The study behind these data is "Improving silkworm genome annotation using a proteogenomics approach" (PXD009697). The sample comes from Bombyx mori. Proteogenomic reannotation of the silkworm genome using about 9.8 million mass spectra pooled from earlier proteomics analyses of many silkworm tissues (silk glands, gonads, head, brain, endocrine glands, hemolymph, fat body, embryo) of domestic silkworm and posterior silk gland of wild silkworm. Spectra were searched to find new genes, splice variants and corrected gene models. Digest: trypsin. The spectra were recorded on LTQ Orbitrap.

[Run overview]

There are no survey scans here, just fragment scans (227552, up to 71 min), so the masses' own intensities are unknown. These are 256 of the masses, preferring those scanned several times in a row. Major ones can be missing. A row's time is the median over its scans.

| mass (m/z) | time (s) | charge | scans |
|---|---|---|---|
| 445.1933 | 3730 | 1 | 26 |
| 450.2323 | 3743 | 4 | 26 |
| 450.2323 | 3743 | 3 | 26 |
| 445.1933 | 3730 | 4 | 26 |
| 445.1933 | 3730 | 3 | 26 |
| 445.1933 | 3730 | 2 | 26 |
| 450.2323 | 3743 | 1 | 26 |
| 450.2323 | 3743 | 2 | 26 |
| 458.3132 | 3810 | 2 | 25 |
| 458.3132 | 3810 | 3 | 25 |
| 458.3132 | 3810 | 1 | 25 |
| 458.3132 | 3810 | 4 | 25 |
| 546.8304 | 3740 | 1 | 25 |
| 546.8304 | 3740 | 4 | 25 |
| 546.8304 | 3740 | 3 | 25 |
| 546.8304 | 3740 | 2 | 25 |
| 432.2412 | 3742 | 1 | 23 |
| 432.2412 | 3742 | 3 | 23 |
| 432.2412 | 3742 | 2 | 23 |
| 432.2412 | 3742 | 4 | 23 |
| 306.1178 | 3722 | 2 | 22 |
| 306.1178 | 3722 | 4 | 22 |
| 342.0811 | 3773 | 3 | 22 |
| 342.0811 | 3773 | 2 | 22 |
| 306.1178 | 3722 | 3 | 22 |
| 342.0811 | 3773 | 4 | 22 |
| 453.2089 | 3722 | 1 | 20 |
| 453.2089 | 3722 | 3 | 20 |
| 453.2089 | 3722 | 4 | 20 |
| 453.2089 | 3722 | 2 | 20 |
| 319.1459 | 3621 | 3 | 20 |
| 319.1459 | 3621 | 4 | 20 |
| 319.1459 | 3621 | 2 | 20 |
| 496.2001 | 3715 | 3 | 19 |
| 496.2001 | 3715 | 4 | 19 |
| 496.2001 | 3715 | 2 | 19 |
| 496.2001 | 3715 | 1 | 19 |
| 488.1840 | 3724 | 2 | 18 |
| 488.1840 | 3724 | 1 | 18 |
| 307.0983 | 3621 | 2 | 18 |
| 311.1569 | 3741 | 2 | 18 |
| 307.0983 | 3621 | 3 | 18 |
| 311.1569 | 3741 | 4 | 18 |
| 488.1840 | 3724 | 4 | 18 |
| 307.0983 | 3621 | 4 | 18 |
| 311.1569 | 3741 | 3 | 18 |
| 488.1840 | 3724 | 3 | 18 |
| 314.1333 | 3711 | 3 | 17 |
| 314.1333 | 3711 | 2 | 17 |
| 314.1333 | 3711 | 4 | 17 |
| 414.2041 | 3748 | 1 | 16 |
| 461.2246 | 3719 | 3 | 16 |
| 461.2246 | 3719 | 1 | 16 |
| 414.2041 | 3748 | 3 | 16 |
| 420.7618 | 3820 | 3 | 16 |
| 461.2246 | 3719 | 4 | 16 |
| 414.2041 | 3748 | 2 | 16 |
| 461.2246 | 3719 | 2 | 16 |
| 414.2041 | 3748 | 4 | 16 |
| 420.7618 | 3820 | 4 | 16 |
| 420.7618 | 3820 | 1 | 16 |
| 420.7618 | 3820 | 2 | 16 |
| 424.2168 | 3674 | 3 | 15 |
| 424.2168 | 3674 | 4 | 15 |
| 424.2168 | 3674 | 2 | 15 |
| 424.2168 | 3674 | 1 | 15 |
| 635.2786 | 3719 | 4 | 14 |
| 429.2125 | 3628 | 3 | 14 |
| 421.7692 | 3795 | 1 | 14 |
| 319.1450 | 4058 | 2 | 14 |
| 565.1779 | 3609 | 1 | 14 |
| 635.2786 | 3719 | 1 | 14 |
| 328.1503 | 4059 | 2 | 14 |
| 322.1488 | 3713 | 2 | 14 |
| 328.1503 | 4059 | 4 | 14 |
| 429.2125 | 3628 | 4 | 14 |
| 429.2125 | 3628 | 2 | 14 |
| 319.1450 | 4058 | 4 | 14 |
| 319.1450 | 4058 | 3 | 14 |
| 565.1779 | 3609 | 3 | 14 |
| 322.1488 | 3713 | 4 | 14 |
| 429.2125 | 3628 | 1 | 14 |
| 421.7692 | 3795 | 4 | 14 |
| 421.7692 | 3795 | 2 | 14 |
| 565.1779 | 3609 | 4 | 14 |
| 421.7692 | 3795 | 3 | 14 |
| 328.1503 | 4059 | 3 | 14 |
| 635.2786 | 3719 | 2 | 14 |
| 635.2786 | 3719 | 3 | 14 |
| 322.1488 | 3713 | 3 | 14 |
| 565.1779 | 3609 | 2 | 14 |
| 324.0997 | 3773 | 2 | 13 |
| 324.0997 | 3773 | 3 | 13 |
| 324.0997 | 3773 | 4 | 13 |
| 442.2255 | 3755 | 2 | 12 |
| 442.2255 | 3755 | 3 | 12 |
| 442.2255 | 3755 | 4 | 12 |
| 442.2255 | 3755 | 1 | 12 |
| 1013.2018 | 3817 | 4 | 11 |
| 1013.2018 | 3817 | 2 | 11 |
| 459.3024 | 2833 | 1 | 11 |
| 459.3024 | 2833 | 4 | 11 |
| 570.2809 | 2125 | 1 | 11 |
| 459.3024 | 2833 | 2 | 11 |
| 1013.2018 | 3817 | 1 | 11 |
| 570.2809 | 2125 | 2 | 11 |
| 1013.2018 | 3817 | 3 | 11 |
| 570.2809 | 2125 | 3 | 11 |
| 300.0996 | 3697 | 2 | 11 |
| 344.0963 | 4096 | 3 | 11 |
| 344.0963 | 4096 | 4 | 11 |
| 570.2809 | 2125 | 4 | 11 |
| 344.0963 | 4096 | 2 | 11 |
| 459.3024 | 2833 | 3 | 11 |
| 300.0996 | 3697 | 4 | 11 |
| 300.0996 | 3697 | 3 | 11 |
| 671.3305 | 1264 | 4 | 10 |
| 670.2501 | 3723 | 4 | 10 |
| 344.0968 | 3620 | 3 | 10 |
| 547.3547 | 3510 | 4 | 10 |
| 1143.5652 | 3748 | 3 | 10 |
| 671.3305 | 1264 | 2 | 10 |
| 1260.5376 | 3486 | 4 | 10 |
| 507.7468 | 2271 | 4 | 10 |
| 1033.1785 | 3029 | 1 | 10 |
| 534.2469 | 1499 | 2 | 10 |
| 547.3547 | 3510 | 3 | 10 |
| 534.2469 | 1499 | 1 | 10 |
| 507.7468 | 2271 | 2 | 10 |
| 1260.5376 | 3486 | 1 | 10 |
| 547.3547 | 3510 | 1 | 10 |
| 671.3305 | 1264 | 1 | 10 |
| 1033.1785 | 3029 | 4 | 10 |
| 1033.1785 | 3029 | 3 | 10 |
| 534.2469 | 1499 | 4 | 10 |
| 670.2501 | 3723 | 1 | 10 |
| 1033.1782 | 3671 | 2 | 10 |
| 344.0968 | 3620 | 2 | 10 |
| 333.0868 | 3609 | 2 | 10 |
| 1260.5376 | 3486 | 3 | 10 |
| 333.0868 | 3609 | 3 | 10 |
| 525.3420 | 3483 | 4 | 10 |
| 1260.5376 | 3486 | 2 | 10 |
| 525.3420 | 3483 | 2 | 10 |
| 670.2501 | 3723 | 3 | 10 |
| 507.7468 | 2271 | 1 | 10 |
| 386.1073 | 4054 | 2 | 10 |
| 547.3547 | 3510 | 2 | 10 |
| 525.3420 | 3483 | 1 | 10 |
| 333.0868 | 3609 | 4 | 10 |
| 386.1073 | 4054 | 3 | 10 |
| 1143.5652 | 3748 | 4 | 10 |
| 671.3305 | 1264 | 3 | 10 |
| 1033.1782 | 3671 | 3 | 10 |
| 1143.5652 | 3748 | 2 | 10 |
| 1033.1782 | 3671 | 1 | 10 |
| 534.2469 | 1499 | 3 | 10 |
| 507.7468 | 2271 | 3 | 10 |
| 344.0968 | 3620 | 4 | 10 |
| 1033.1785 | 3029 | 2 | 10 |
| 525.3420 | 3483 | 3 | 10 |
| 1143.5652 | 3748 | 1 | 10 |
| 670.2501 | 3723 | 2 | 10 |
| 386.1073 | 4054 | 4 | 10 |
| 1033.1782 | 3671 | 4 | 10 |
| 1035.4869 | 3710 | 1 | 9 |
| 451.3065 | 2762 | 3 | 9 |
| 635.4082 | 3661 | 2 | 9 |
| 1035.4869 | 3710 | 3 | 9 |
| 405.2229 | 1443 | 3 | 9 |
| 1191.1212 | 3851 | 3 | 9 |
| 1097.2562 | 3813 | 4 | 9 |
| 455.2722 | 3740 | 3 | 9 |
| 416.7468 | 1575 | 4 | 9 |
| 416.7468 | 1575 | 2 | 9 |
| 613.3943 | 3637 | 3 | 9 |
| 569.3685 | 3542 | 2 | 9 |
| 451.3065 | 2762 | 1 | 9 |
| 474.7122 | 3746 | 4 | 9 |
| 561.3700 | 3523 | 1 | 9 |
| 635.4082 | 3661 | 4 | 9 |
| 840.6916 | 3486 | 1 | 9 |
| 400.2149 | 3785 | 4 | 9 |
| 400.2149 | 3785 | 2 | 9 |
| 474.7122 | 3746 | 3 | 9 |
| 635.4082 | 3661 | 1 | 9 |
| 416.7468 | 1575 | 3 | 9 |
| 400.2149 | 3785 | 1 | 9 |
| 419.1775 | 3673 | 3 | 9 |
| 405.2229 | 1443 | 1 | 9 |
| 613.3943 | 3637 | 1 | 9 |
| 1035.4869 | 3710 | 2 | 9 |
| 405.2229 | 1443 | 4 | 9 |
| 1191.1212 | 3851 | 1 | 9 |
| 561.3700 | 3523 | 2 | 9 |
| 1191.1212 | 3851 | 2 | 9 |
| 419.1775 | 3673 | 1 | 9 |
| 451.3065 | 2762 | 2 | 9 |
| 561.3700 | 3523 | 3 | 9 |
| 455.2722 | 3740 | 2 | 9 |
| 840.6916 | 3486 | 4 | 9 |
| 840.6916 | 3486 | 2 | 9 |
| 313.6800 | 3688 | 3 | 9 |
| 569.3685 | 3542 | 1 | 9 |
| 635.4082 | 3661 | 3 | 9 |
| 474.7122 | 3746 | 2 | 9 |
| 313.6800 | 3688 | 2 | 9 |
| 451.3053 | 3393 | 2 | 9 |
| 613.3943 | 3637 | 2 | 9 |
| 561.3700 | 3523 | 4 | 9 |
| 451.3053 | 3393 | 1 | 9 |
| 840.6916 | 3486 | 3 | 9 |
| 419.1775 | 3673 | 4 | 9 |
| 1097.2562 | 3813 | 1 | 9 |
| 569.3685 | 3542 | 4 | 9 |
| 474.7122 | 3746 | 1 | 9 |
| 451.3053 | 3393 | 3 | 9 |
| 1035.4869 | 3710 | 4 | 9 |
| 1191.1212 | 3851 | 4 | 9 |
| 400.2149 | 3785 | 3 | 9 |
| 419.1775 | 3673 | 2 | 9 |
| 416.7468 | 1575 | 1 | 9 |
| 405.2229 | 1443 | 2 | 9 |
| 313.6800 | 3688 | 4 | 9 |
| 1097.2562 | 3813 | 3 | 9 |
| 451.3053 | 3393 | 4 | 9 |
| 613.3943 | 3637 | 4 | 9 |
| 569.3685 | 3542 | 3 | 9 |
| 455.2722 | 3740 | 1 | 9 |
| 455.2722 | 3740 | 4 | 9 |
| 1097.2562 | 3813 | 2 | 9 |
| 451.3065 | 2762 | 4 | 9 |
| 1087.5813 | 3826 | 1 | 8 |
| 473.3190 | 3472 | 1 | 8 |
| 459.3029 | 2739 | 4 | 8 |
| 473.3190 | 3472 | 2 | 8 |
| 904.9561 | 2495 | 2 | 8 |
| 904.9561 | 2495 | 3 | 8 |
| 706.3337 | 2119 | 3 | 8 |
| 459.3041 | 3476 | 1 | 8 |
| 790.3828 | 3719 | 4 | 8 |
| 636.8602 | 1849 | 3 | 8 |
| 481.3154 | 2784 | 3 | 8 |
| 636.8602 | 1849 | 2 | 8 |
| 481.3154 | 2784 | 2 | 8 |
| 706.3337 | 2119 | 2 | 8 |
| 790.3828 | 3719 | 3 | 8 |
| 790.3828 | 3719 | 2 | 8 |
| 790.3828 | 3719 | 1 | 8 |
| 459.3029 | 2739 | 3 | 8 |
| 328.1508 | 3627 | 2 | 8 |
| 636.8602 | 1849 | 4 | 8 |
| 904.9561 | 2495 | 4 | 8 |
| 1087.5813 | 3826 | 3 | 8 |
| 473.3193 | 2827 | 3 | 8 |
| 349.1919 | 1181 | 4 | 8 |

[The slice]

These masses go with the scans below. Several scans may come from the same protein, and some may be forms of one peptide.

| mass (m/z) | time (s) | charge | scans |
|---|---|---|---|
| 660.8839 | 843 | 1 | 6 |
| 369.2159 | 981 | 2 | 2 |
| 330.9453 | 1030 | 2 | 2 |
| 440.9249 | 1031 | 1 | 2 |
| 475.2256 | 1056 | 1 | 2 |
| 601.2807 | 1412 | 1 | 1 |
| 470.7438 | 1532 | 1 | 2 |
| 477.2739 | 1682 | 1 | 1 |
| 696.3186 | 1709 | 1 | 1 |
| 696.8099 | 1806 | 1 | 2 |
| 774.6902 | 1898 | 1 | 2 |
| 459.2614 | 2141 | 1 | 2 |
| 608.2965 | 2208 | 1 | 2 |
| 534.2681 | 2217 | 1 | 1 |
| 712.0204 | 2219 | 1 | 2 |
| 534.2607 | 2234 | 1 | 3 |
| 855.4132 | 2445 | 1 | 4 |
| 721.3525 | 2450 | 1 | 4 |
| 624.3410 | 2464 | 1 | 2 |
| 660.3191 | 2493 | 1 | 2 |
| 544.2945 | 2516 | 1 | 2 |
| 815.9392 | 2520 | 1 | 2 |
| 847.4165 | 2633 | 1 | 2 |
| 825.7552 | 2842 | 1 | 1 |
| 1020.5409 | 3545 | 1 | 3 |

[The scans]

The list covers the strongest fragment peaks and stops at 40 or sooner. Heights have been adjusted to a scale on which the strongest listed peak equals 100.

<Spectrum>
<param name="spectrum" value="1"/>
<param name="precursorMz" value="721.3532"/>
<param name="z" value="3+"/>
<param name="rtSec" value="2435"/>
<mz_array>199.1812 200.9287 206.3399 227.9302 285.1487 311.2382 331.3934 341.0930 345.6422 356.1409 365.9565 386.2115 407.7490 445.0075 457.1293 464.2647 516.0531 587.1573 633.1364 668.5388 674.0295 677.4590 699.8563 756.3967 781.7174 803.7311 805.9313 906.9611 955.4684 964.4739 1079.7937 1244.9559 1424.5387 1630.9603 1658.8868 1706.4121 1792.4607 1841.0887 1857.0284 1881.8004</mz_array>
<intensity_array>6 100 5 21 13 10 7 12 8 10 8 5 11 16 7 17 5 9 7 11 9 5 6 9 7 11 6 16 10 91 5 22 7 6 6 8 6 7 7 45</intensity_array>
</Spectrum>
Proposed peptide: SFDSDVLVTDIADADKEPPK - 0.85
Source protein: Inter-alpha-trypsin inhibitor heavy chain H4-like (A0A8R2HM57)
Explained peaks:
699.8563	y13 2+
756.3967	y14 2+
805.9313	y15 2+
906.9611	y17 2+
955.4684	y18-H2O 2+

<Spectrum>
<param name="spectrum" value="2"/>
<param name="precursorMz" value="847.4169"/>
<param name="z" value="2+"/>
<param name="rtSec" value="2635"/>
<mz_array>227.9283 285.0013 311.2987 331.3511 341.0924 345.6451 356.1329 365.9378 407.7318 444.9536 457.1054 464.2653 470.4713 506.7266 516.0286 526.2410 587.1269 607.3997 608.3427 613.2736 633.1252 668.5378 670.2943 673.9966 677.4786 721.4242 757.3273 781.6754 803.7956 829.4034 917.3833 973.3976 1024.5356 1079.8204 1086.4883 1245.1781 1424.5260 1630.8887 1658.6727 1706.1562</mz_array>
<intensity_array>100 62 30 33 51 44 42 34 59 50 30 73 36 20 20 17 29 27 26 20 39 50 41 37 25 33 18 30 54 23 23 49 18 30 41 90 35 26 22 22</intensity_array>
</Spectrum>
Proposed peptide: YVVFVLDTSGSMYGR - 0.90
Source protein: Inter-alpha-trypsin inhibitor heavy chain H4-like (A0A8R2HM57)
Explained peaks:
526.2410	y4
613.2736	y5
670.2943	y6
757.3273	y7
973.3976	y9
1086.4883	y10
608.3427	b5
721.4242	b6
1024.5356	b9

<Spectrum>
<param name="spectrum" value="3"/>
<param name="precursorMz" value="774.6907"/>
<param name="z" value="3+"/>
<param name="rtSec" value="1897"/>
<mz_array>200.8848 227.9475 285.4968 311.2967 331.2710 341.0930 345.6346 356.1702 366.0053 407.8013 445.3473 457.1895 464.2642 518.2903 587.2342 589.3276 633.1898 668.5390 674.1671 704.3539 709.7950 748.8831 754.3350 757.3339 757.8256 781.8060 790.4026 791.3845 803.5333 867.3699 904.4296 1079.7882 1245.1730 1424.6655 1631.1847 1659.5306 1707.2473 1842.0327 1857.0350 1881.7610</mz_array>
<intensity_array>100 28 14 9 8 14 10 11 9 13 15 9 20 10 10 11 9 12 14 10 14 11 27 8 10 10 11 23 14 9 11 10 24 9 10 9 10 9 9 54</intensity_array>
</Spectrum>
Proposed peptide: TGN[Deamidated]EIDATKDDEQISN[Deamidated]AEITR - 0.45; or TGNEIDATKDDEQ[Deamidated]ISN[Deamidated]AEITR - 0.35
Source protein: Inter-alpha-trypsin inhibitor heavy chain H4-like (A0A8R2HM57), if the peptide is right
Explained peaks, taking the likeliest candidate:
518.2903	y4
589.3276	y5
704.3539	y6
791.3845	y7
709.7950	b13 2+
867.3699	b16 2+
757.3339	b14-H2O 2+
757.8256	b14-NH3 2+

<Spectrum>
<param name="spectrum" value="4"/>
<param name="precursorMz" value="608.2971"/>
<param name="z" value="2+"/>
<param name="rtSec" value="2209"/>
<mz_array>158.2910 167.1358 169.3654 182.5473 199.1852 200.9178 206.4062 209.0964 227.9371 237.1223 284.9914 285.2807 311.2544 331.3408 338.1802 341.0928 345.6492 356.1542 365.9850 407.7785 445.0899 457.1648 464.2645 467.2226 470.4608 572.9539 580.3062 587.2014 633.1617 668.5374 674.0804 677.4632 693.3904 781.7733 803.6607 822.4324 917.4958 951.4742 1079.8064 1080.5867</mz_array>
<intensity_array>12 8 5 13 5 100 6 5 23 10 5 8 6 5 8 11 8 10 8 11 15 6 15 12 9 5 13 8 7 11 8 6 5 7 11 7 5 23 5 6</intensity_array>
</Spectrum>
Proposed peptide: TYEELLEYR - 0.99
Source protein: Inter-alpha-trypsin inhibitor heavy chain H4-like (A0A8R2HM57)
Explained peaks:
338.1802	y2
467.2226	y3
580.3062	y4
693.3904	y5
822.4324	y6
951.4742	y7
237.1223	a2

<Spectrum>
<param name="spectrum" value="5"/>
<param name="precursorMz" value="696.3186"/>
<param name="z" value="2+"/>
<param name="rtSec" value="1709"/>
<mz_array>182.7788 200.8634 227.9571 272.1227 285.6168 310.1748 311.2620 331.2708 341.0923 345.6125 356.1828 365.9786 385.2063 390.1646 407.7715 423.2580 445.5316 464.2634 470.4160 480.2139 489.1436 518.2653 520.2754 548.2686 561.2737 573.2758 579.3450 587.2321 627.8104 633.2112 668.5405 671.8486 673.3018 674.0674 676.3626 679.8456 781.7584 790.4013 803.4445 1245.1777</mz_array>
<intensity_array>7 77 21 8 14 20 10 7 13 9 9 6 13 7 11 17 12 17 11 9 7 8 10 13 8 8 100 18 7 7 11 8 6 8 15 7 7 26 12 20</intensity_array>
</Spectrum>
Proposed peptide: DDEQ[Deamidated]ISNAEITR - 0.50
Source protein: Inter-alpha-trypsin inhibitor heavy chain H4-like (A0A8R2HM57), if the peptide is right
Explained peaks:
790.4013	y7
489.1436	b4

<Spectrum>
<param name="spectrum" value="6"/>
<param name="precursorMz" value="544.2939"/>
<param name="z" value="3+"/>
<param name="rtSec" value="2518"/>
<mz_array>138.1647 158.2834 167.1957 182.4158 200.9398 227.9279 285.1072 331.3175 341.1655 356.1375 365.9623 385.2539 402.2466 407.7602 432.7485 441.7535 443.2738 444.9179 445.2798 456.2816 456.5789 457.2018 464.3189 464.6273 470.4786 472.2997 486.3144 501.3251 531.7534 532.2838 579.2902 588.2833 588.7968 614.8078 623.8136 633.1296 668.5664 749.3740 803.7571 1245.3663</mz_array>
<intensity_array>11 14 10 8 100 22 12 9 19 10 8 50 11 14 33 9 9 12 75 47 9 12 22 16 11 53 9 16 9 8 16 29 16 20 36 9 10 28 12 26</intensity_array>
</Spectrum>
Proposed peptide: FVHFFAPTDLAPLR - 0.45
Source protein: Inter-alpha-trypsin inhibitor heavy chain H4-like (A0A8R2HM57), if the peptide is right
Explained peaks:
385.2539	y3
441.7535	y8 2+
749.3740	b6
531.7534	b9 2+
623.8136	b11 2+
432.7485	y8-H2O 2+
579.2902	b10-H2O 2+
614.8078	b11-H2O 2+

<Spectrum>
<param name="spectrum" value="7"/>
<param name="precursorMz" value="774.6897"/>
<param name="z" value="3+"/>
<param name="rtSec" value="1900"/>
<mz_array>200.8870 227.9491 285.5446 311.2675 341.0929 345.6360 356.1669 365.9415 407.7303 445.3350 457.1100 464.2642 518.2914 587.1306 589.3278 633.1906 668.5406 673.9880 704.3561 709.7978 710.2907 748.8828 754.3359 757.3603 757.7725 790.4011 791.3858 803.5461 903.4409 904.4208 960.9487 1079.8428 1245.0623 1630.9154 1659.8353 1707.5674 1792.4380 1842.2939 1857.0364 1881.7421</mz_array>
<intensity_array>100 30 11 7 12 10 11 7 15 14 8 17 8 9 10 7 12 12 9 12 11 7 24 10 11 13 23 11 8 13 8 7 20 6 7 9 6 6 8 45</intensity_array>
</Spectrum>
Proposed peptide: TGNEIDATKDDEQ[Deamidated]ISN[Deamidated]AEITR - 0.75
Source protein: Inter-alpha-trypsin inhibitor heavy chain H4-like (A0A8R2HM57), if the peptide is right
Explained peaks:
518.2914	y4
589.3278	y5
704.3561	y6
791.3858	y7
960.9487	y17 2+
709.7978	b13 2+

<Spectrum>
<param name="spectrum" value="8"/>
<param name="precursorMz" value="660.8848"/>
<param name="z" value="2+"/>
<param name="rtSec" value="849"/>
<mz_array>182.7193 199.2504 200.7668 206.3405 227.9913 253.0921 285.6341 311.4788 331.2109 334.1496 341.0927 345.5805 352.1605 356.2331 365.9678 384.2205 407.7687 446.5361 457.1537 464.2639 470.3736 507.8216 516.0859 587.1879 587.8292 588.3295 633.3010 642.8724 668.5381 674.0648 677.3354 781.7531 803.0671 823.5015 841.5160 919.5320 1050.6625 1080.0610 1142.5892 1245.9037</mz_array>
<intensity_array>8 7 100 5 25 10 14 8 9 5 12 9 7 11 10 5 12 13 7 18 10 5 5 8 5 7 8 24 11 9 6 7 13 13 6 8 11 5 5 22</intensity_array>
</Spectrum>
Proposed peptide: HDVKPTLKPASK - 0.90
Source protein: Inter-alpha-trypsin inhibitor heavy chain H4-like (A0A8R2HM57)
Explained peaks:
841.5160	y8
253.0921	b2
352.1605	b3
919.5320	b8
587.8292	b11 2+
384.2205	y4-H2O
823.5015	y8-H2O
1050.6625	y10-H2O
334.1496	b3-H2O
588.3295	b11 2+ isotope

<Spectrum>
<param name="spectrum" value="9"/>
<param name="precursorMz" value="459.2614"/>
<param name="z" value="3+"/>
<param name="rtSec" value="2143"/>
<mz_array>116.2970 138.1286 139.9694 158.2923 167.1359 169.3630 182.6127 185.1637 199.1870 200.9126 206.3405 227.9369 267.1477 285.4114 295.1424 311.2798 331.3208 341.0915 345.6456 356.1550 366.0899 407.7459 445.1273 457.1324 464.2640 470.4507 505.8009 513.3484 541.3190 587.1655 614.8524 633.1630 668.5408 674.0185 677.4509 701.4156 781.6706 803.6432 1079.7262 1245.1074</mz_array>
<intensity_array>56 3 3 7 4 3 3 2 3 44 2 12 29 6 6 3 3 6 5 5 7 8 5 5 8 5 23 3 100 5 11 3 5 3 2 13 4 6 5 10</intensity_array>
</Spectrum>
Proposed peptide: FFAPTDLAPLRK - 0.60
Source protein: Inter-alpha-trypsin inhibitor heavy chain H4-like (A0A8R2HM57), if the peptide is right
Explained peaks:
513.3484	y4
505.8009	y9 2+
541.3190	y10 2+
614.8524	y11 2+
295.1424	b2
267.1477	a2

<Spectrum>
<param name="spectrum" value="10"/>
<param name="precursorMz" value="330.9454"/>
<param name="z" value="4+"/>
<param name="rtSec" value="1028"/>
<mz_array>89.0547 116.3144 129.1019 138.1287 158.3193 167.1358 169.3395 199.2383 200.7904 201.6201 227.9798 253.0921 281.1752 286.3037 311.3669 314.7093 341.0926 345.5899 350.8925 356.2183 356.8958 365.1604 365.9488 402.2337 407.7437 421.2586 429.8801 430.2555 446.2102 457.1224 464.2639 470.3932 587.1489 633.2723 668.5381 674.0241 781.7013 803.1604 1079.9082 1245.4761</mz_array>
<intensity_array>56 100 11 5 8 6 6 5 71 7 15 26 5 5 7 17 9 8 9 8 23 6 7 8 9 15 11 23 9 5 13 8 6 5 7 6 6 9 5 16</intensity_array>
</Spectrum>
Proposed peptide: HDVKPTLKPASK - 0.90
Source protein: Inter-alpha-trypsin inhibitor heavy chain H4-like (A0A8R2HM57)
Explained peaks:
402.2337	y4
201.6201	y4 2+
421.2586	y8 2+
281.1752	y8 3+
356.8958	y10 3+
253.0921	b2
129.1019	y1-H2O

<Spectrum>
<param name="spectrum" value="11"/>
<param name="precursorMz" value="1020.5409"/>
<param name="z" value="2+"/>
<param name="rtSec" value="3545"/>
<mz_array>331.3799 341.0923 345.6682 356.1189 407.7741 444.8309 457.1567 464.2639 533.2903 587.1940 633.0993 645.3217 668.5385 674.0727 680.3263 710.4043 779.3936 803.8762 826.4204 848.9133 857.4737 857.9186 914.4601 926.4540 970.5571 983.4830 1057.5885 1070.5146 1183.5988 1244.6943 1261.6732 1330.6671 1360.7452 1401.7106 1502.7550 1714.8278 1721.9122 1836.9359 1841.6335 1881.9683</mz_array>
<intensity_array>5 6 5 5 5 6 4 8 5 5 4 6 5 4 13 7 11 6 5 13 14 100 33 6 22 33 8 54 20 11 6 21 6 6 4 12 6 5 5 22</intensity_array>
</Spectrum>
Proposed peptide: VLLPDTAFISGFVM[Oxidation]TLDGK - 0.99
Source protein: Inter-alpha-trypsin inhibitor heavy chain H4-like (A0A8R2HM57)
Explained peaks:
533.2903	y5
680.3263	y6
779.3936	y7
926.4540	y8
983.4830	y9
1070.5146	y10
1183.5988	y11
1330.6671	y12
1401.7106	y13
1502.7550	y14
1714.8278	y16
857.9186	y16 2+
914.4601	y17 2+
710.4043	b7
857.4737	b8
970.5571	b9
1057.5885	b10
1261.6732	b12
1360.7452	b13
1721.9122	b16
1836.9359	b17
848.9133	y16-H2O 2+
645.3217	int(PDTAFI)

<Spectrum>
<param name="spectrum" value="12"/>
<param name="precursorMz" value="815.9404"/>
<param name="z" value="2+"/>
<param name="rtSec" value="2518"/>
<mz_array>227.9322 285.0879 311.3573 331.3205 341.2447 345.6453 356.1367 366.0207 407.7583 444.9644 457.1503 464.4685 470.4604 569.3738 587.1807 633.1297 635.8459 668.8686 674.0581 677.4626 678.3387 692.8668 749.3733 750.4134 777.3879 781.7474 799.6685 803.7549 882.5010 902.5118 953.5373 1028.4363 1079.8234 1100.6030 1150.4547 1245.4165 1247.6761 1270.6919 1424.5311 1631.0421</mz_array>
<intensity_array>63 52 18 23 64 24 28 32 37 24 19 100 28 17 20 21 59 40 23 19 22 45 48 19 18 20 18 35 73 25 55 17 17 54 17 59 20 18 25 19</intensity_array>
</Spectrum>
Proposed peptide: FVHFFAPTDLAPLR - 0.90
Source protein: Inter-alpha-trypsin inhibitor heavy chain H4-like (A0A8R2HM57)
Explained peaks:
569.3738	y5
882.5010	y8
953.5373	y9
1100.6030	y10
1247.6761	y11
692.8668	y12 2+
678.3387	b5
749.3733	b6

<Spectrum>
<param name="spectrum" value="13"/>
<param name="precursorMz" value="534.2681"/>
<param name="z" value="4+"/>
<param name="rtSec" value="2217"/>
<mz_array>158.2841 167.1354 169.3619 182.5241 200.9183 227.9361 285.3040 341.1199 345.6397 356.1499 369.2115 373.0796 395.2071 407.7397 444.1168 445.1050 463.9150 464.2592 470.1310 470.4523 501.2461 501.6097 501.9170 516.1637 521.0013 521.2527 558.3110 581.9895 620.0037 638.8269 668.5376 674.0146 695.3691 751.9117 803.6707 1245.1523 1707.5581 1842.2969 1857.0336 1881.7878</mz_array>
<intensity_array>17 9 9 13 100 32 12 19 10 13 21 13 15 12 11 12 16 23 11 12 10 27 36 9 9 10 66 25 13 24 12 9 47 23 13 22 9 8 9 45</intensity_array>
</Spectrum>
Proposed peptide: C[+58.0055]DNAAVILFKPDLDEQ[+0.9840]KR - 0.80
Source protein: Inter-alpha-trypsin inhibitor heavy chain H4-like (A0A8R2HM57), if the peptide is right
Explained peaks:
395.2071	y6 2+
501.2461	y8 2+
638.8269	y10 2+
695.3691	y11 2+
463.9150	y11 3+
751.9117	y12 2+
501.6097	y12 3+
558.3110	y14 3+
581.9895	y15 3+
620.0037	y16 3+
373.0796	b3-H2O
444.1168	b4-H2O
445.1050	b4-NH3

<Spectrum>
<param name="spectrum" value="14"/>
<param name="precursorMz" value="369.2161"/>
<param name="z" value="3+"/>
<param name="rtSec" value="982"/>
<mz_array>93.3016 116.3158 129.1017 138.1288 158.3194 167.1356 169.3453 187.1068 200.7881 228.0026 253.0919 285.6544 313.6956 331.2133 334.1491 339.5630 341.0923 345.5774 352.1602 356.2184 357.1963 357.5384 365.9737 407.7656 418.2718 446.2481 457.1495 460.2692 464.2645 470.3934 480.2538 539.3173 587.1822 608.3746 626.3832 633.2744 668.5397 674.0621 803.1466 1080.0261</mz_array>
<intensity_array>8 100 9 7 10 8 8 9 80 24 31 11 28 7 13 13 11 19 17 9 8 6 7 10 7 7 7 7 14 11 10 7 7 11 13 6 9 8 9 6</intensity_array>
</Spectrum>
Compared with scan 10, the neutral mass is about 215.13 Da lighter. The peaks in common include that scan's b2. Moved by the same mass, divided by the ion's charge: that scan's y4 to 187.1068 (y2 here), y8 2+ to 313.6956 (y6 2+ here).
Proposed peptide: HDVKPTLKPA - 0.80
Source protein: Inter-alpha-trypsin inhibitor heavy chain H4-like (A0A8R2HM57), if the peptide is right
Explained peaks:
187.1068	y2
626.3832	y6
313.6956	y6 2+
253.0919	b2
352.1602	b3
480.2538	b4
460.2692	b8 2+
608.3746	y6-H2O
418.2718	y8-H2O 2+
334.1491	b3-H2O

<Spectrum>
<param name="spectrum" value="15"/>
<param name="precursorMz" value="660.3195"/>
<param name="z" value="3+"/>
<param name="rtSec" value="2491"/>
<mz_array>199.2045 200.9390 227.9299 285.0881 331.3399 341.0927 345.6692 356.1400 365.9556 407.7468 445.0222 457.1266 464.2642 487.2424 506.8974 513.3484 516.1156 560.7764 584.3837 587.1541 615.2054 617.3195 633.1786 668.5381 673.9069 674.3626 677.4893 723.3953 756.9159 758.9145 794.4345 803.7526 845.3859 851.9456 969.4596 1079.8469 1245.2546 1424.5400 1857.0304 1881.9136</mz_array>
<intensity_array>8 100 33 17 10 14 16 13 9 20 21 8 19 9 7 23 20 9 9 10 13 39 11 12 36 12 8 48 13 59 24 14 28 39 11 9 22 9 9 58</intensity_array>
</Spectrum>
Proposed peptide: C[+58.0055]DNAAVILFKPDLDEQ[+0.9840]K isolated at M+1 - 0.55; or C[+58.0055]DN[+0.9840]AAVILFKPDLDEQ[+0.9840]K - 0.35
Source protein: Inter-alpha-trypsin inhibitor heavy chain H4-like (A0A8R2HM57)
Explained peaks, taking the likeliest candidate:
845.3859	y7
487.2424	y8 2+
560.7764	y9 2+
617.3195	y10 2+
723.3953	y12 2+
758.9145	y13 2+
794.4345	y14 2+
615.2054	b6-NH3

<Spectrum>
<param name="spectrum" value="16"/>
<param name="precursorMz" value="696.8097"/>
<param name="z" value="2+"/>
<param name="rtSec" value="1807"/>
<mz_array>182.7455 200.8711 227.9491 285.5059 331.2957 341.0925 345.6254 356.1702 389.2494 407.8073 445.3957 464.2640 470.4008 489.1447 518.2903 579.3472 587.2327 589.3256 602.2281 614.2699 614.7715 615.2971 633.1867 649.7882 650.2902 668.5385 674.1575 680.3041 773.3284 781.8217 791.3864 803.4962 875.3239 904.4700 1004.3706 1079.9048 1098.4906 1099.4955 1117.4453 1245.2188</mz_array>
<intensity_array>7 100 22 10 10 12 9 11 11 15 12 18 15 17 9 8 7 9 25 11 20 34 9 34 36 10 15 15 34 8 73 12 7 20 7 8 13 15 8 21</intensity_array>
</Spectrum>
Proposed peptide: DDEQ[Deamidated]ISN[Deamidated]AEITR - 0.95
Source protein: Inter-alpha-trypsin inhibitor heavy chain H4-like (A0A8R2HM57)
Explained peaks:
389.2494	y3
518.2903	y4
589.3256	y5
791.3864	y7
904.4700	y8
489.1447	b4
602.2281	b5
875.3239	b8
1004.3706	b9
1117.4453	b10

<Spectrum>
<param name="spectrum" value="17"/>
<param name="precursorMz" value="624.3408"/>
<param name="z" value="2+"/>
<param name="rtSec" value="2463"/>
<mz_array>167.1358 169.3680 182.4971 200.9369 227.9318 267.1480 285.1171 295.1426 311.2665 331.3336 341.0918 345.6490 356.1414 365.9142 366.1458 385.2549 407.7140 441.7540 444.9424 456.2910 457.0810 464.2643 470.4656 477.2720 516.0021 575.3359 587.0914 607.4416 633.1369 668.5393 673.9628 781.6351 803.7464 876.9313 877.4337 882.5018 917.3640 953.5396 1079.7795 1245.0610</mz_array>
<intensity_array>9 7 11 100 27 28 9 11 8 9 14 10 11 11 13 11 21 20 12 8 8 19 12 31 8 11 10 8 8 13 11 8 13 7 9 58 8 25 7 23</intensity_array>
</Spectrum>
Relative to scan 12, the neutral mass is about 383.20 Da lighter. Recurring here: scan 12's y8 and y9. Shifted by that mass: that scan's b5 to 295.1426 (b2 here).
Proposed peptide: FFAPTDLAPLR - 0.75
Source protein: Inter-alpha-trypsin inhibitor heavy chain H4-like (A0A8R2HM57), if the peptide is right
Explained peaks:
385.2549	y3
456.2910	y4
882.5018	y8
441.7540	y8 2+
953.5396	y9
477.2720	y9 2+
295.1426	b2
267.1480	a2

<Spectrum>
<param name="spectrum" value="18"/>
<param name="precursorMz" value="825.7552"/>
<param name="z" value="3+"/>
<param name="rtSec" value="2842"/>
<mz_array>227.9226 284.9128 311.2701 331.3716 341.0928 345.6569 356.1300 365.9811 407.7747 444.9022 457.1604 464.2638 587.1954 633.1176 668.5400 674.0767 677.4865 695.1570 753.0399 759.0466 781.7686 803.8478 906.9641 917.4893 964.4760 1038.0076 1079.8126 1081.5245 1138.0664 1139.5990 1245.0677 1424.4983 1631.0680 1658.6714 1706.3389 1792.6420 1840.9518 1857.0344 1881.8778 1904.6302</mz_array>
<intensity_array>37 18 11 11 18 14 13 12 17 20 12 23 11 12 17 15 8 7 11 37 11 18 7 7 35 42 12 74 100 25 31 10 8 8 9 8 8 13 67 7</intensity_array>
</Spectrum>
Proposed peptide: SILSFDSDVLVTDIADADKEPPK - 0.60
Source protein: Inter-alpha-trypsin inhibitor heavy chain H4-like (A0A8R2HM57), if the peptide is right
Explained peaks:
906.9641	y17 2+
1038.0076	y19 2+
1081.5245	y20 2+
1138.0664	y21 2+
759.0466	y21 3+

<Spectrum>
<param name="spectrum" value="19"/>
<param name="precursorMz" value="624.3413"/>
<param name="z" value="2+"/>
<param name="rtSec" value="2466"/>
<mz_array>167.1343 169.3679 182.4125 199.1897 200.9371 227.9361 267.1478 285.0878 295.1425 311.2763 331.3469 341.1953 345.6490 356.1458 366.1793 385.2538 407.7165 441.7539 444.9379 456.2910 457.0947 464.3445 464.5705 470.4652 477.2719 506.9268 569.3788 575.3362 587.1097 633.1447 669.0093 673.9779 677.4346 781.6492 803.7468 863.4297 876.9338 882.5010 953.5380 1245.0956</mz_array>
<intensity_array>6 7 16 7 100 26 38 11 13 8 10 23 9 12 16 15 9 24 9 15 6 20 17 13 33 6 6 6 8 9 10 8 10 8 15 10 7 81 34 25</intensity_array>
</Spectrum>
Compared with scan 12, the neutral mass is about 383.20 Da lighter. Shared peaks include scan 12's y5, y8 and y9. Shifted by that mass: scan 12's b5 to 295.1425 (b2 here), b6 to 366.1793 (b3 here).
Proposed peptide: FFAPTDLAPLR - 0.99
Source protein: Inter-alpha-trypsin inhibitor heavy chain H4-like (A0A8R2HM57)
Explained peaks:
385.2538	y3
456.2910	y4
569.3788	y5
882.5010	y8
441.7539	y8 2+
953.5380	y9
477.2719	y9 2+
295.1425	b2
366.1793	b3
863.4297	b8
267.1478	a2

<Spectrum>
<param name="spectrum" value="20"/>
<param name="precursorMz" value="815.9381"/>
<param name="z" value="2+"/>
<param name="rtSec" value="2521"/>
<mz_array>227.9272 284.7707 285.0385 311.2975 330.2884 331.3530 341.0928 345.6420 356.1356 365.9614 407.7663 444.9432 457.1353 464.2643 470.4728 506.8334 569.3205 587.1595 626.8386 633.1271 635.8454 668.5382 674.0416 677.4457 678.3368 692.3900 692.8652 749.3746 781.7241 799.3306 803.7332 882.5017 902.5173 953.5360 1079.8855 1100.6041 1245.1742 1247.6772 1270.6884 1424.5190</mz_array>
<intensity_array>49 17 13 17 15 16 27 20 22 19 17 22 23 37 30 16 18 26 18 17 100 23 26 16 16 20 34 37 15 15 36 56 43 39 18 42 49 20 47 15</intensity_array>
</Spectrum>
Same precursor as scan 12 and at about the same time. Shared peaks include scan 12's b5, b6, y8, y9, y10, y11 and y12 2+.
Proposed peptide: FVHFFAPTDLAPLR - 0.90
Source protein: Inter-alpha-trypsin inhibitor heavy chain H4-like (A0A8R2HM57)
Explained peaks:
882.5017	y8
953.5360	y9
1100.6041	y10
1247.6772	y11
692.8652	y12 2+
678.3368	b5
749.3746	b6

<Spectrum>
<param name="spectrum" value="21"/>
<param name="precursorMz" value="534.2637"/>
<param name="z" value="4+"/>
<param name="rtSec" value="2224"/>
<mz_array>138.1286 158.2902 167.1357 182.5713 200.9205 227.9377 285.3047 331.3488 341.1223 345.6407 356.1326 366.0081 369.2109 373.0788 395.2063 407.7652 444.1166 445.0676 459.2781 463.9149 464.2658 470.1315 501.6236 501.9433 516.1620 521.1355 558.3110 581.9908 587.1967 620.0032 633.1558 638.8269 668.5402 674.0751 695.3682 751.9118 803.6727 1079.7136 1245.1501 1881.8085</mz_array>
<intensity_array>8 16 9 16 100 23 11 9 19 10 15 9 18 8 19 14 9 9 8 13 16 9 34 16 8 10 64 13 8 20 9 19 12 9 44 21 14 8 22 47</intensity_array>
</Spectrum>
Proposed peptide: C[+58.0055]DNAAVILFKPDLDEQ[+0.9840]KR - 0.60
Source protein: Inter-alpha-trypsin inhibitor heavy chain H4-like (A0A8R2HM57), if the peptide is right
Explained peaks:
395.2063	y6 2+
638.8269	y10 2+
695.3682	y11 2+
463.9149	y11 3+
751.9118	y12 2+
558.3110	y14 3+
581.9908	y15 3+
620.0032	y16 3+
373.0788	b3-H2O
444.1166	b4-H2O

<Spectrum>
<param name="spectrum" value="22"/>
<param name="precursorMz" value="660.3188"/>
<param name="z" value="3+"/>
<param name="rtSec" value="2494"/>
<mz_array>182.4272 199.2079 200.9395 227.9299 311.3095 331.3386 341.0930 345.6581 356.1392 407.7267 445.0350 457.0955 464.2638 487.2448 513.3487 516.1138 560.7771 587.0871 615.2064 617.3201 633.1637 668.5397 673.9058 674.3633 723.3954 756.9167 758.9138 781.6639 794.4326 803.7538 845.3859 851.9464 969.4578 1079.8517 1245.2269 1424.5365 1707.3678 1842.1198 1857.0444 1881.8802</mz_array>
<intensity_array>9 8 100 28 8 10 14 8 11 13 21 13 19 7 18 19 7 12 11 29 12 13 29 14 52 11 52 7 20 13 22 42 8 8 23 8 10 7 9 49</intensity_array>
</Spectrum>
Proposed peptide: C[+58.0055]DN[+0.9840]AAVILFKPDLDEQ[+0.9840]K - 0.50; or C[+58.0055]DNAAVILFKPDLDEQ[+0.9840]K isolated at M+1 - 0.35
Source protein: Inter-alpha-trypsin inhibitor heavy chain H4-like (A0A8R2HM57)
Explained peaks, taking the likeliest candidate:
845.3859	y7
487.2448	y8 2+
560.7771	y9 2+
617.3201	y10 2+
723.3954	y12 2+
758.9138	y13 2+
794.4326	y14 2+
851.9464	y15 2+
615.2064	b6-H2O

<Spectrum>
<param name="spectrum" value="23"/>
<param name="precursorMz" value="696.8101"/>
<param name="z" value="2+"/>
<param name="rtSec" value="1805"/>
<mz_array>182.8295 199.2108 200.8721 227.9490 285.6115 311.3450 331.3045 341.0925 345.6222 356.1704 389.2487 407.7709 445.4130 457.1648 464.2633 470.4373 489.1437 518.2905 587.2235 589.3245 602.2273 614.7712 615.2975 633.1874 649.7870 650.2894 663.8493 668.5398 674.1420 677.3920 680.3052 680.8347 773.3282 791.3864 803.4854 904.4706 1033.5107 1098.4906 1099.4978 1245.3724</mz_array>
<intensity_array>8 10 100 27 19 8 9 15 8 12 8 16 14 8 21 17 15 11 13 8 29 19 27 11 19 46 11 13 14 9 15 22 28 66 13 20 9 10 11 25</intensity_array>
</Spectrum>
Same precursor as scan 16 and at about the same time. The peaks in common include scan 16's b4, b5, y3, y4, y5, y7 and y8.
Proposed peptide: DDEQ[Deamidated]ISN[Deamidated]AEITR - 0.99
Source protein: Inter-alpha-trypsin inhibitor heavy chain H4-like (A0A8R2HM57)
Explained peaks:
389.2487	y3
518.2905	y4
589.3245	y5
791.3864	y7
904.4706	y8
1033.5107	y9
489.1437	b4
602.2273	b5

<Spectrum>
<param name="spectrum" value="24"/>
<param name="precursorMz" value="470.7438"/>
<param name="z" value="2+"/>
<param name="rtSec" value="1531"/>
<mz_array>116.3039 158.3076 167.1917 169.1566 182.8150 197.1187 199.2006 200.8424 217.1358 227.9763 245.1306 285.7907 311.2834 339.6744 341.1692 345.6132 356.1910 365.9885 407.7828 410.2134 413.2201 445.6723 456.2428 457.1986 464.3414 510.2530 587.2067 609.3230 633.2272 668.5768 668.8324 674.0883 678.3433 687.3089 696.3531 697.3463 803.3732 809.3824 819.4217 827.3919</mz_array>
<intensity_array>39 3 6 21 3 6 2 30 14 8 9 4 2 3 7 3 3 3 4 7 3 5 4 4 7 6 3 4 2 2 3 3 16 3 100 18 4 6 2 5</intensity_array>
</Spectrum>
Proposed peptide: LMSVYAEK - 0.98
Source protein: Inter-alpha-trypsin inhibitor heavy chain H4-like (A0A8R2HM57)
Explained peaks:
510.2530	y4
609.3230	y5
696.3531	y6
827.3919	y7
245.1306	b2
678.3433	y6-H2O
339.6744	y6-H2O 2+
809.3824	y7-H2O
413.2201	b4-H2O
217.1358	a2

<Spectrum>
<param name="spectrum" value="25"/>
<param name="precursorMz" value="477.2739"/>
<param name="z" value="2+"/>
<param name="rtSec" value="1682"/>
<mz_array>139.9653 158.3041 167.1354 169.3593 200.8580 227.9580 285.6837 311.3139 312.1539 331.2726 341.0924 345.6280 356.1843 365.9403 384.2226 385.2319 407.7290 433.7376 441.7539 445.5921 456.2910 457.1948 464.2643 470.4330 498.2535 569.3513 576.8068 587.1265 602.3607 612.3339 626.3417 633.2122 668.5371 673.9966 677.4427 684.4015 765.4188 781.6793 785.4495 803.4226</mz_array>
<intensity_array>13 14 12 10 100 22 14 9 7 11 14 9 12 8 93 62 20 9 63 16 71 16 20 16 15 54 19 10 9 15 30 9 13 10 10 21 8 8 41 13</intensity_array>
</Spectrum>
Proposed peptide: APTDLAPLR - 0.98
Source protein: Inter-alpha-trypsin inhibitor heavy chain H4-like (A0A8R2HM57)
Explained peaks:
456.2910	y4
684.4015	y6
785.4495	y7
441.7539	y8 2+
498.2535	b5
384.2226	y7-H2O 2+

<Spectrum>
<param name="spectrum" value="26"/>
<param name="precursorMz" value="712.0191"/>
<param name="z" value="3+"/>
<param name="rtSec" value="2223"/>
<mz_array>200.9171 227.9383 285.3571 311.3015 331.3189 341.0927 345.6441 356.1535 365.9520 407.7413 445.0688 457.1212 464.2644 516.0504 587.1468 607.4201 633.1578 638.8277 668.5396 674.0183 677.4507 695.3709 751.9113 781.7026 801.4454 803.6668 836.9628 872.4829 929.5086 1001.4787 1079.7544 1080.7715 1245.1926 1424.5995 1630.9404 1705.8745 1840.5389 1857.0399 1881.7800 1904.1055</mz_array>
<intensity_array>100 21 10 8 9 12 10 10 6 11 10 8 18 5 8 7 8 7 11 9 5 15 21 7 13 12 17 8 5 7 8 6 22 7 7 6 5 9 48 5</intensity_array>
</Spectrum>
Proposed peptide: C[+58.0055]DNAAVILFKPDLDEQ[+0.9840]KR - 0.80
Source protein: Inter-alpha-trypsin inhibitor heavy chain H4-like (A0A8R2HM57), if the peptide is right
Explained peaks:
1001.4787	y8
638.8277	y10 2+
695.3709	y11 2+
751.9113	y12 2+
801.4454	y13 2+
836.9628	y14 2+
872.4829	y15 2+
929.5086	y16 2+

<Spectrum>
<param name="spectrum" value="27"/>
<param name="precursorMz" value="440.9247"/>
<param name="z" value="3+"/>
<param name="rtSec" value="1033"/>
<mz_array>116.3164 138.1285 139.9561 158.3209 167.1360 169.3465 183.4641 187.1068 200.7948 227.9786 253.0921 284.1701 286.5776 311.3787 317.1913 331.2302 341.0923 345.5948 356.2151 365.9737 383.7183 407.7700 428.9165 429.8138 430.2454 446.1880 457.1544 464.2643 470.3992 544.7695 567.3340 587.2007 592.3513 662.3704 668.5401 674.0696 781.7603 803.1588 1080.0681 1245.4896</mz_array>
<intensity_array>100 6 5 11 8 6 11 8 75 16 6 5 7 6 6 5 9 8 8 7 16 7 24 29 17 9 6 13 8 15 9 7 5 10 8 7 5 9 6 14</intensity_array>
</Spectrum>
Proposed peptide: HDVKPTLKPASK - 0.60
Source protein: Inter-alpha-trypsin inhibitor heavy chain H4-like (A0A8R2HM57), if the peptide is right
Explained peaks:
592.3513	y11 2+
253.0921	b2

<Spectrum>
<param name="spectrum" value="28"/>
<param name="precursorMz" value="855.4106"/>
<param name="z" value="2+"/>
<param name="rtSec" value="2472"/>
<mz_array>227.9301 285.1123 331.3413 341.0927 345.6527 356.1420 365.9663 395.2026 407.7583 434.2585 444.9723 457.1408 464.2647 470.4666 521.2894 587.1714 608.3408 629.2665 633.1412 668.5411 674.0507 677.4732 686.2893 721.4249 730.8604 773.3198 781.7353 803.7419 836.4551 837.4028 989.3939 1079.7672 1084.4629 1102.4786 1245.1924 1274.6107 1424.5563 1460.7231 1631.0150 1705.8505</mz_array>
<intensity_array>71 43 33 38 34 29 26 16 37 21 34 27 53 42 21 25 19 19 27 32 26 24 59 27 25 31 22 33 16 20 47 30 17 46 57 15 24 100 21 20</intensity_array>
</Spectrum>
Against scan 2, this peptide measures about 15.99 Da heavier. Recurring here: that scan's b5 and b6. Shifted by that mass: that scan's y5 to 629.2665, y6 to 686.2893, y7 to 773.3198, y9 to 989.3939, y10 to 1102.4786.
Proposed peptide: YVVFVLDTSGSM[Oxidation]YGR - 0.99
Source protein: Inter-alpha-trypsin inhibitor heavy chain H4-like (A0A8R2HM57)
Explained peaks:
395.2026	y3
629.2665	y5
686.2893	y6
773.3198	y7
989.3939	y9
1102.4786	y10
608.3408	b5
721.4249	b6
836.4551	b7
1084.4629	y10-H2O

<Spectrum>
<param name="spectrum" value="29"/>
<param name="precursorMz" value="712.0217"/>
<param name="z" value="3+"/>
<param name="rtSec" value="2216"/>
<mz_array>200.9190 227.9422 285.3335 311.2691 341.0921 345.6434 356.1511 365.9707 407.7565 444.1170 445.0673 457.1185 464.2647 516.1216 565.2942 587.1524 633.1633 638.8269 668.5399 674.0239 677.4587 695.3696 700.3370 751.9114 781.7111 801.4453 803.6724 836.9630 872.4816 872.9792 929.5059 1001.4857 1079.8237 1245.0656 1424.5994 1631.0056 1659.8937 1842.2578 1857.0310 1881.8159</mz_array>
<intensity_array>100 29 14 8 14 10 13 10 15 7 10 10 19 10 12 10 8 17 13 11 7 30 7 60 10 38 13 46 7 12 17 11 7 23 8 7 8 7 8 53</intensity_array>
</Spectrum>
Proposed peptide: C[+58.0055]DNAAVILFKPDLDEQ[+0.9840]KR - 0.80
Source protein: Inter-alpha-trypsin inhibitor heavy chain H4-like (A0A8R2HM57), if the peptide is right
Explained peaks:
1001.4857	y8
565.2942	y9 2+
638.8269	y10 2+
695.3696	y11 2+
751.9114	y12 2+
801.4453	y13 2+
836.9630	y14 2+
872.4816	y15 2+
929.5059	y16 2+
444.1170	b4-H2O
872.9792	y15 2+ isotope

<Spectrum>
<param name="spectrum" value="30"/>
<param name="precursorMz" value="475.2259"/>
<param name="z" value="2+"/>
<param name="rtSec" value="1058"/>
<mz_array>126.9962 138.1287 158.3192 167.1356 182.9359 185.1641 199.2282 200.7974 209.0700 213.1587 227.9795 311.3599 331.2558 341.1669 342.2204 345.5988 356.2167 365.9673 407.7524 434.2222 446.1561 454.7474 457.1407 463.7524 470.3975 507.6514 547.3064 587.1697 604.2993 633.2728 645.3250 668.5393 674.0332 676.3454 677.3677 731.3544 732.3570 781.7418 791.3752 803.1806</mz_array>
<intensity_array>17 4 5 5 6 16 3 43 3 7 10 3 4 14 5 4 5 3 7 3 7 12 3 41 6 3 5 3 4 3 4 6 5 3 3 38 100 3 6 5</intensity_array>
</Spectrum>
Proposed peptide: TGN[Deamidated]EIDATK - 0.75
Source protein: Inter-alpha-trypsin inhibitor heavy chain H4-like (A0A8R2HM57), if the peptide is right
Explained peaks:
434.2222	y4
547.3064	y5
676.3454	y6
791.3752	y7

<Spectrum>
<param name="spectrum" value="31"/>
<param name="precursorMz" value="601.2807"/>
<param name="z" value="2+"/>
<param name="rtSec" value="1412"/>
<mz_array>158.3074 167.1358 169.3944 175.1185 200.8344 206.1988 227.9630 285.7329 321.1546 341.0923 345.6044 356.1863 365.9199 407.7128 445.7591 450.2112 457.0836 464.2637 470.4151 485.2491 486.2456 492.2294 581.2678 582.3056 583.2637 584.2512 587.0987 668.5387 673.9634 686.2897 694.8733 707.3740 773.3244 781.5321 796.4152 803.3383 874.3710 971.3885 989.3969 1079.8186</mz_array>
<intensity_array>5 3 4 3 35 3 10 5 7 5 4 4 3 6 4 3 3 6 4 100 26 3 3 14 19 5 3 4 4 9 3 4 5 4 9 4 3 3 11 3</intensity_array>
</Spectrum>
Relative to scan 28, the neutral mass is about 508.26 Da lighter. Recurring here: scan 28's y6, y7 and y9.
Proposed peptide: VLDTSGSM[Oxidation]YGR - 0.90
Source protein: Inter-alpha-trypsin inhibitor heavy chain H4-like (A0A8R2HM57)
Explained peaks:
175.1185	y1
686.2897	y6
773.3244	y7
874.3710	y8
989.3969	y9
971.3885	y9-H2O

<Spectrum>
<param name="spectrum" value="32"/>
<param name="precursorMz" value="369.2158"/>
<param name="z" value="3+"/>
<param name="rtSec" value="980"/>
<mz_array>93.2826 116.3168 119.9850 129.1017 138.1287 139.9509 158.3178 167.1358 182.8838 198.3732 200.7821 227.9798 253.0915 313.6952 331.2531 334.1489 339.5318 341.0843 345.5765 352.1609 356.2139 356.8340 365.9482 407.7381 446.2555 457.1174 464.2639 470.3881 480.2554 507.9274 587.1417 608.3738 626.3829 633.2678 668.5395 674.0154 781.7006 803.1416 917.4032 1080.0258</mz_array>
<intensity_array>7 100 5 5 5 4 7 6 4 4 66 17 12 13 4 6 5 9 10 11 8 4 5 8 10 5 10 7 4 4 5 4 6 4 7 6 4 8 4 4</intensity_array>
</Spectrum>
Against scan 8, the neutral mass is about 215.13 Da lighter. The peaks in common include that scan's b2 and b3. Shifted by that mass: scan 8's y8 to 626.3829 (y6 here).
Proposed peptide: HDVKPTLKPA - 0.60
Source protein: Inter-alpha-trypsin inhibitor heavy chain H4-like (A0A8R2HM57), if the peptide is right
Explained peaks:
626.3829	y6
313.6952	y6 2+
253.0915	b2
352.1609	b3
480.2554	b4
608.3738	y6-H2O
334.1489	b3-H2O

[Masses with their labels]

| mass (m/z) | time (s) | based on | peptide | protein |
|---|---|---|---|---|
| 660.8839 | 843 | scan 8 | HDVKPTLKPASK | Inter-alpha-trypsin inhibitor heavy chain H4-like (A0A8R2HM57) |
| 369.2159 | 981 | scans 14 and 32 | HDVKPTLKPA (uncertain) | Inter-alpha-trypsin inhibitor heavy chain H4-like (A0A8R2HM57), if the peptide is right |
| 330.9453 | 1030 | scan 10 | HDVKPTLKPASK | Inter-alpha-trypsin inhibitor heavy chain H4-like (A0A8R2HM57) |
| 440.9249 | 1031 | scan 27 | HDVKPTLKPASK (uncertain) | Inter-alpha-trypsin inhibitor heavy chain H4-like (A0A8R2HM57), if the peptide is right |
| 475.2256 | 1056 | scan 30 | TGN[Deamidated]EIDATK (uncertain) | Inter-alpha-trypsin inhibitor heavy chain H4-like (A0A8R2HM57), if the peptide is right |
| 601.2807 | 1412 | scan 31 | VLDTSGSM[Oxidation]YGR | Inter-alpha-trypsin inhibitor heavy chain H4-like (A0A8R2HM57) |
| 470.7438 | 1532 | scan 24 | LMSVYAEK | Inter-alpha-trypsin inhibitor heavy chain H4-like (A0A8R2HM57) |
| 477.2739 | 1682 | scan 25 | APTDLAPLR | Inter-alpha-trypsin inhibitor heavy chain H4-like (A0A8R2HM57) |
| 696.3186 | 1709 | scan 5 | DDEQ[Deamidated]ISNAEITR (only a guess) | Inter-alpha-trypsin inhibitor heavy chain H4-like (A0A8R2HM57), if the peptide is right |
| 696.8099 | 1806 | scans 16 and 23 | DDEQ[Deamidated]ISN[Deamidated]AEITR | Inter-alpha-trypsin inhibitor heavy chain H4-like (A0A8R2HM57) |
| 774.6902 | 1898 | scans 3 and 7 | TGNEIDATKDDEQ[Deamidated]ISN[Deamidated]AEITR (uncertain) | Inter-alpha-trypsin inhibitor heavy chain H4-like (A0A8R2HM57), if the peptide is right |
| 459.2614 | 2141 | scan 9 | FFAPTDLAPLRK (uncertain) | Inter-alpha-trypsin inhibitor heavy chain H4-like (A0A8R2HM57), if the peptide is right |
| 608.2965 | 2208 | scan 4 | TYEELLEYR | Inter-alpha-trypsin inhibitor heavy chain H4-like (A0A8R2HM57) |
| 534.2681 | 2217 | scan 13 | C[+58.0055]DNAAVILFKPDLDEQ[+0.9840]KR (uncertain) | Inter-alpha-trypsin inhibitor heavy chain H4-like (A0A8R2HM57), if the peptide is right |
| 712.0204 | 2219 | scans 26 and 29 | C[+58.0055]DNAAVILFKPDLDEQ[+0.9840]KR (uncertain) | Inter-alpha-trypsin inhibitor heavy chain H4-like (A0A8R2HM57), if the peptide is right |
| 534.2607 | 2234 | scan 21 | C[+58.0055]DNAAVILFKPDLDEQ[+0.9840]KR (uncertain) | Inter-alpha-trypsin inhibitor heavy chain H4-like (A0A8R2HM57), if the peptide is right |
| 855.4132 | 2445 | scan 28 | YVVFVLDTSGSM[Oxidation]YGR | Inter-alpha-trypsin inhibitor heavy chain H4-like (A0A8R2HM57) |
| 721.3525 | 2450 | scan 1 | SFDSDVLVTDIADADKEPPK | Inter-alpha-trypsin inhibitor heavy chain H4-like (A0A8R2HM57) |
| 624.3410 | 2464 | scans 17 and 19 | FFAPTDLAPLR | Inter-alpha-trypsin inhibitor heavy chain H4-like (A0A8R2HM57) |
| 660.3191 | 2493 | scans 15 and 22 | C[+58.0055]DNAAVILFKPDLDEQ[+0.9840]K isolated at M+1 (uncertain) | Inter-alpha-trypsin inhibitor heavy chain H4-like (A0A8R2HM57) |
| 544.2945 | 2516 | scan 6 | FVHFFAPTDLAPLR (only a guess) | Inter-alpha-trypsin inhibitor heavy chain H4-like (A0A8R2HM57), if the peptide is right |
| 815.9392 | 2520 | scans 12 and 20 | FVHFFAPTDLAPLR | Inter-alpha-trypsin inhibitor heavy chain H4-like (A0A8R2HM57) |
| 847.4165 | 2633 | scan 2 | YVVFVLDTSGSMYGR | Inter-alpha-trypsin inhibitor heavy chain H4-like (A0A8R2HM57) |
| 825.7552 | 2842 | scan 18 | SILSFDSDVLVTDIADADKEPPK (uncertain) | Inter-alpha-trypsin inhibitor heavy chain H4-like (A0A8R2HM57), if the peptide is right |
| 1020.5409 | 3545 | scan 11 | VLLPDTAFISGFVM[Oxidation]TLDGK | Inter-alpha-trypsin inhibitor heavy chain H4-like (A0A8R2HM57) |

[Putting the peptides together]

- Scans 1, 2, 4, 8, 10, 11, 12, 15, 16, 19, 20, 22, 23, 24, 25, 28 and 31: 12 peptides of Inter-alpha-trypsin inhibitor heavy chain H4-like (A0A8R2HM57). These scans cover residues 96-114, 170-178, 228-256, 258-265, 302-315, 317-331, 357-376 and 385-396 of its 898 residues. Scans 3, 5, 6, 7, 9, 13, 14, 17, 18, 21, 26, 27, 29, 30 and 32 may belong here too.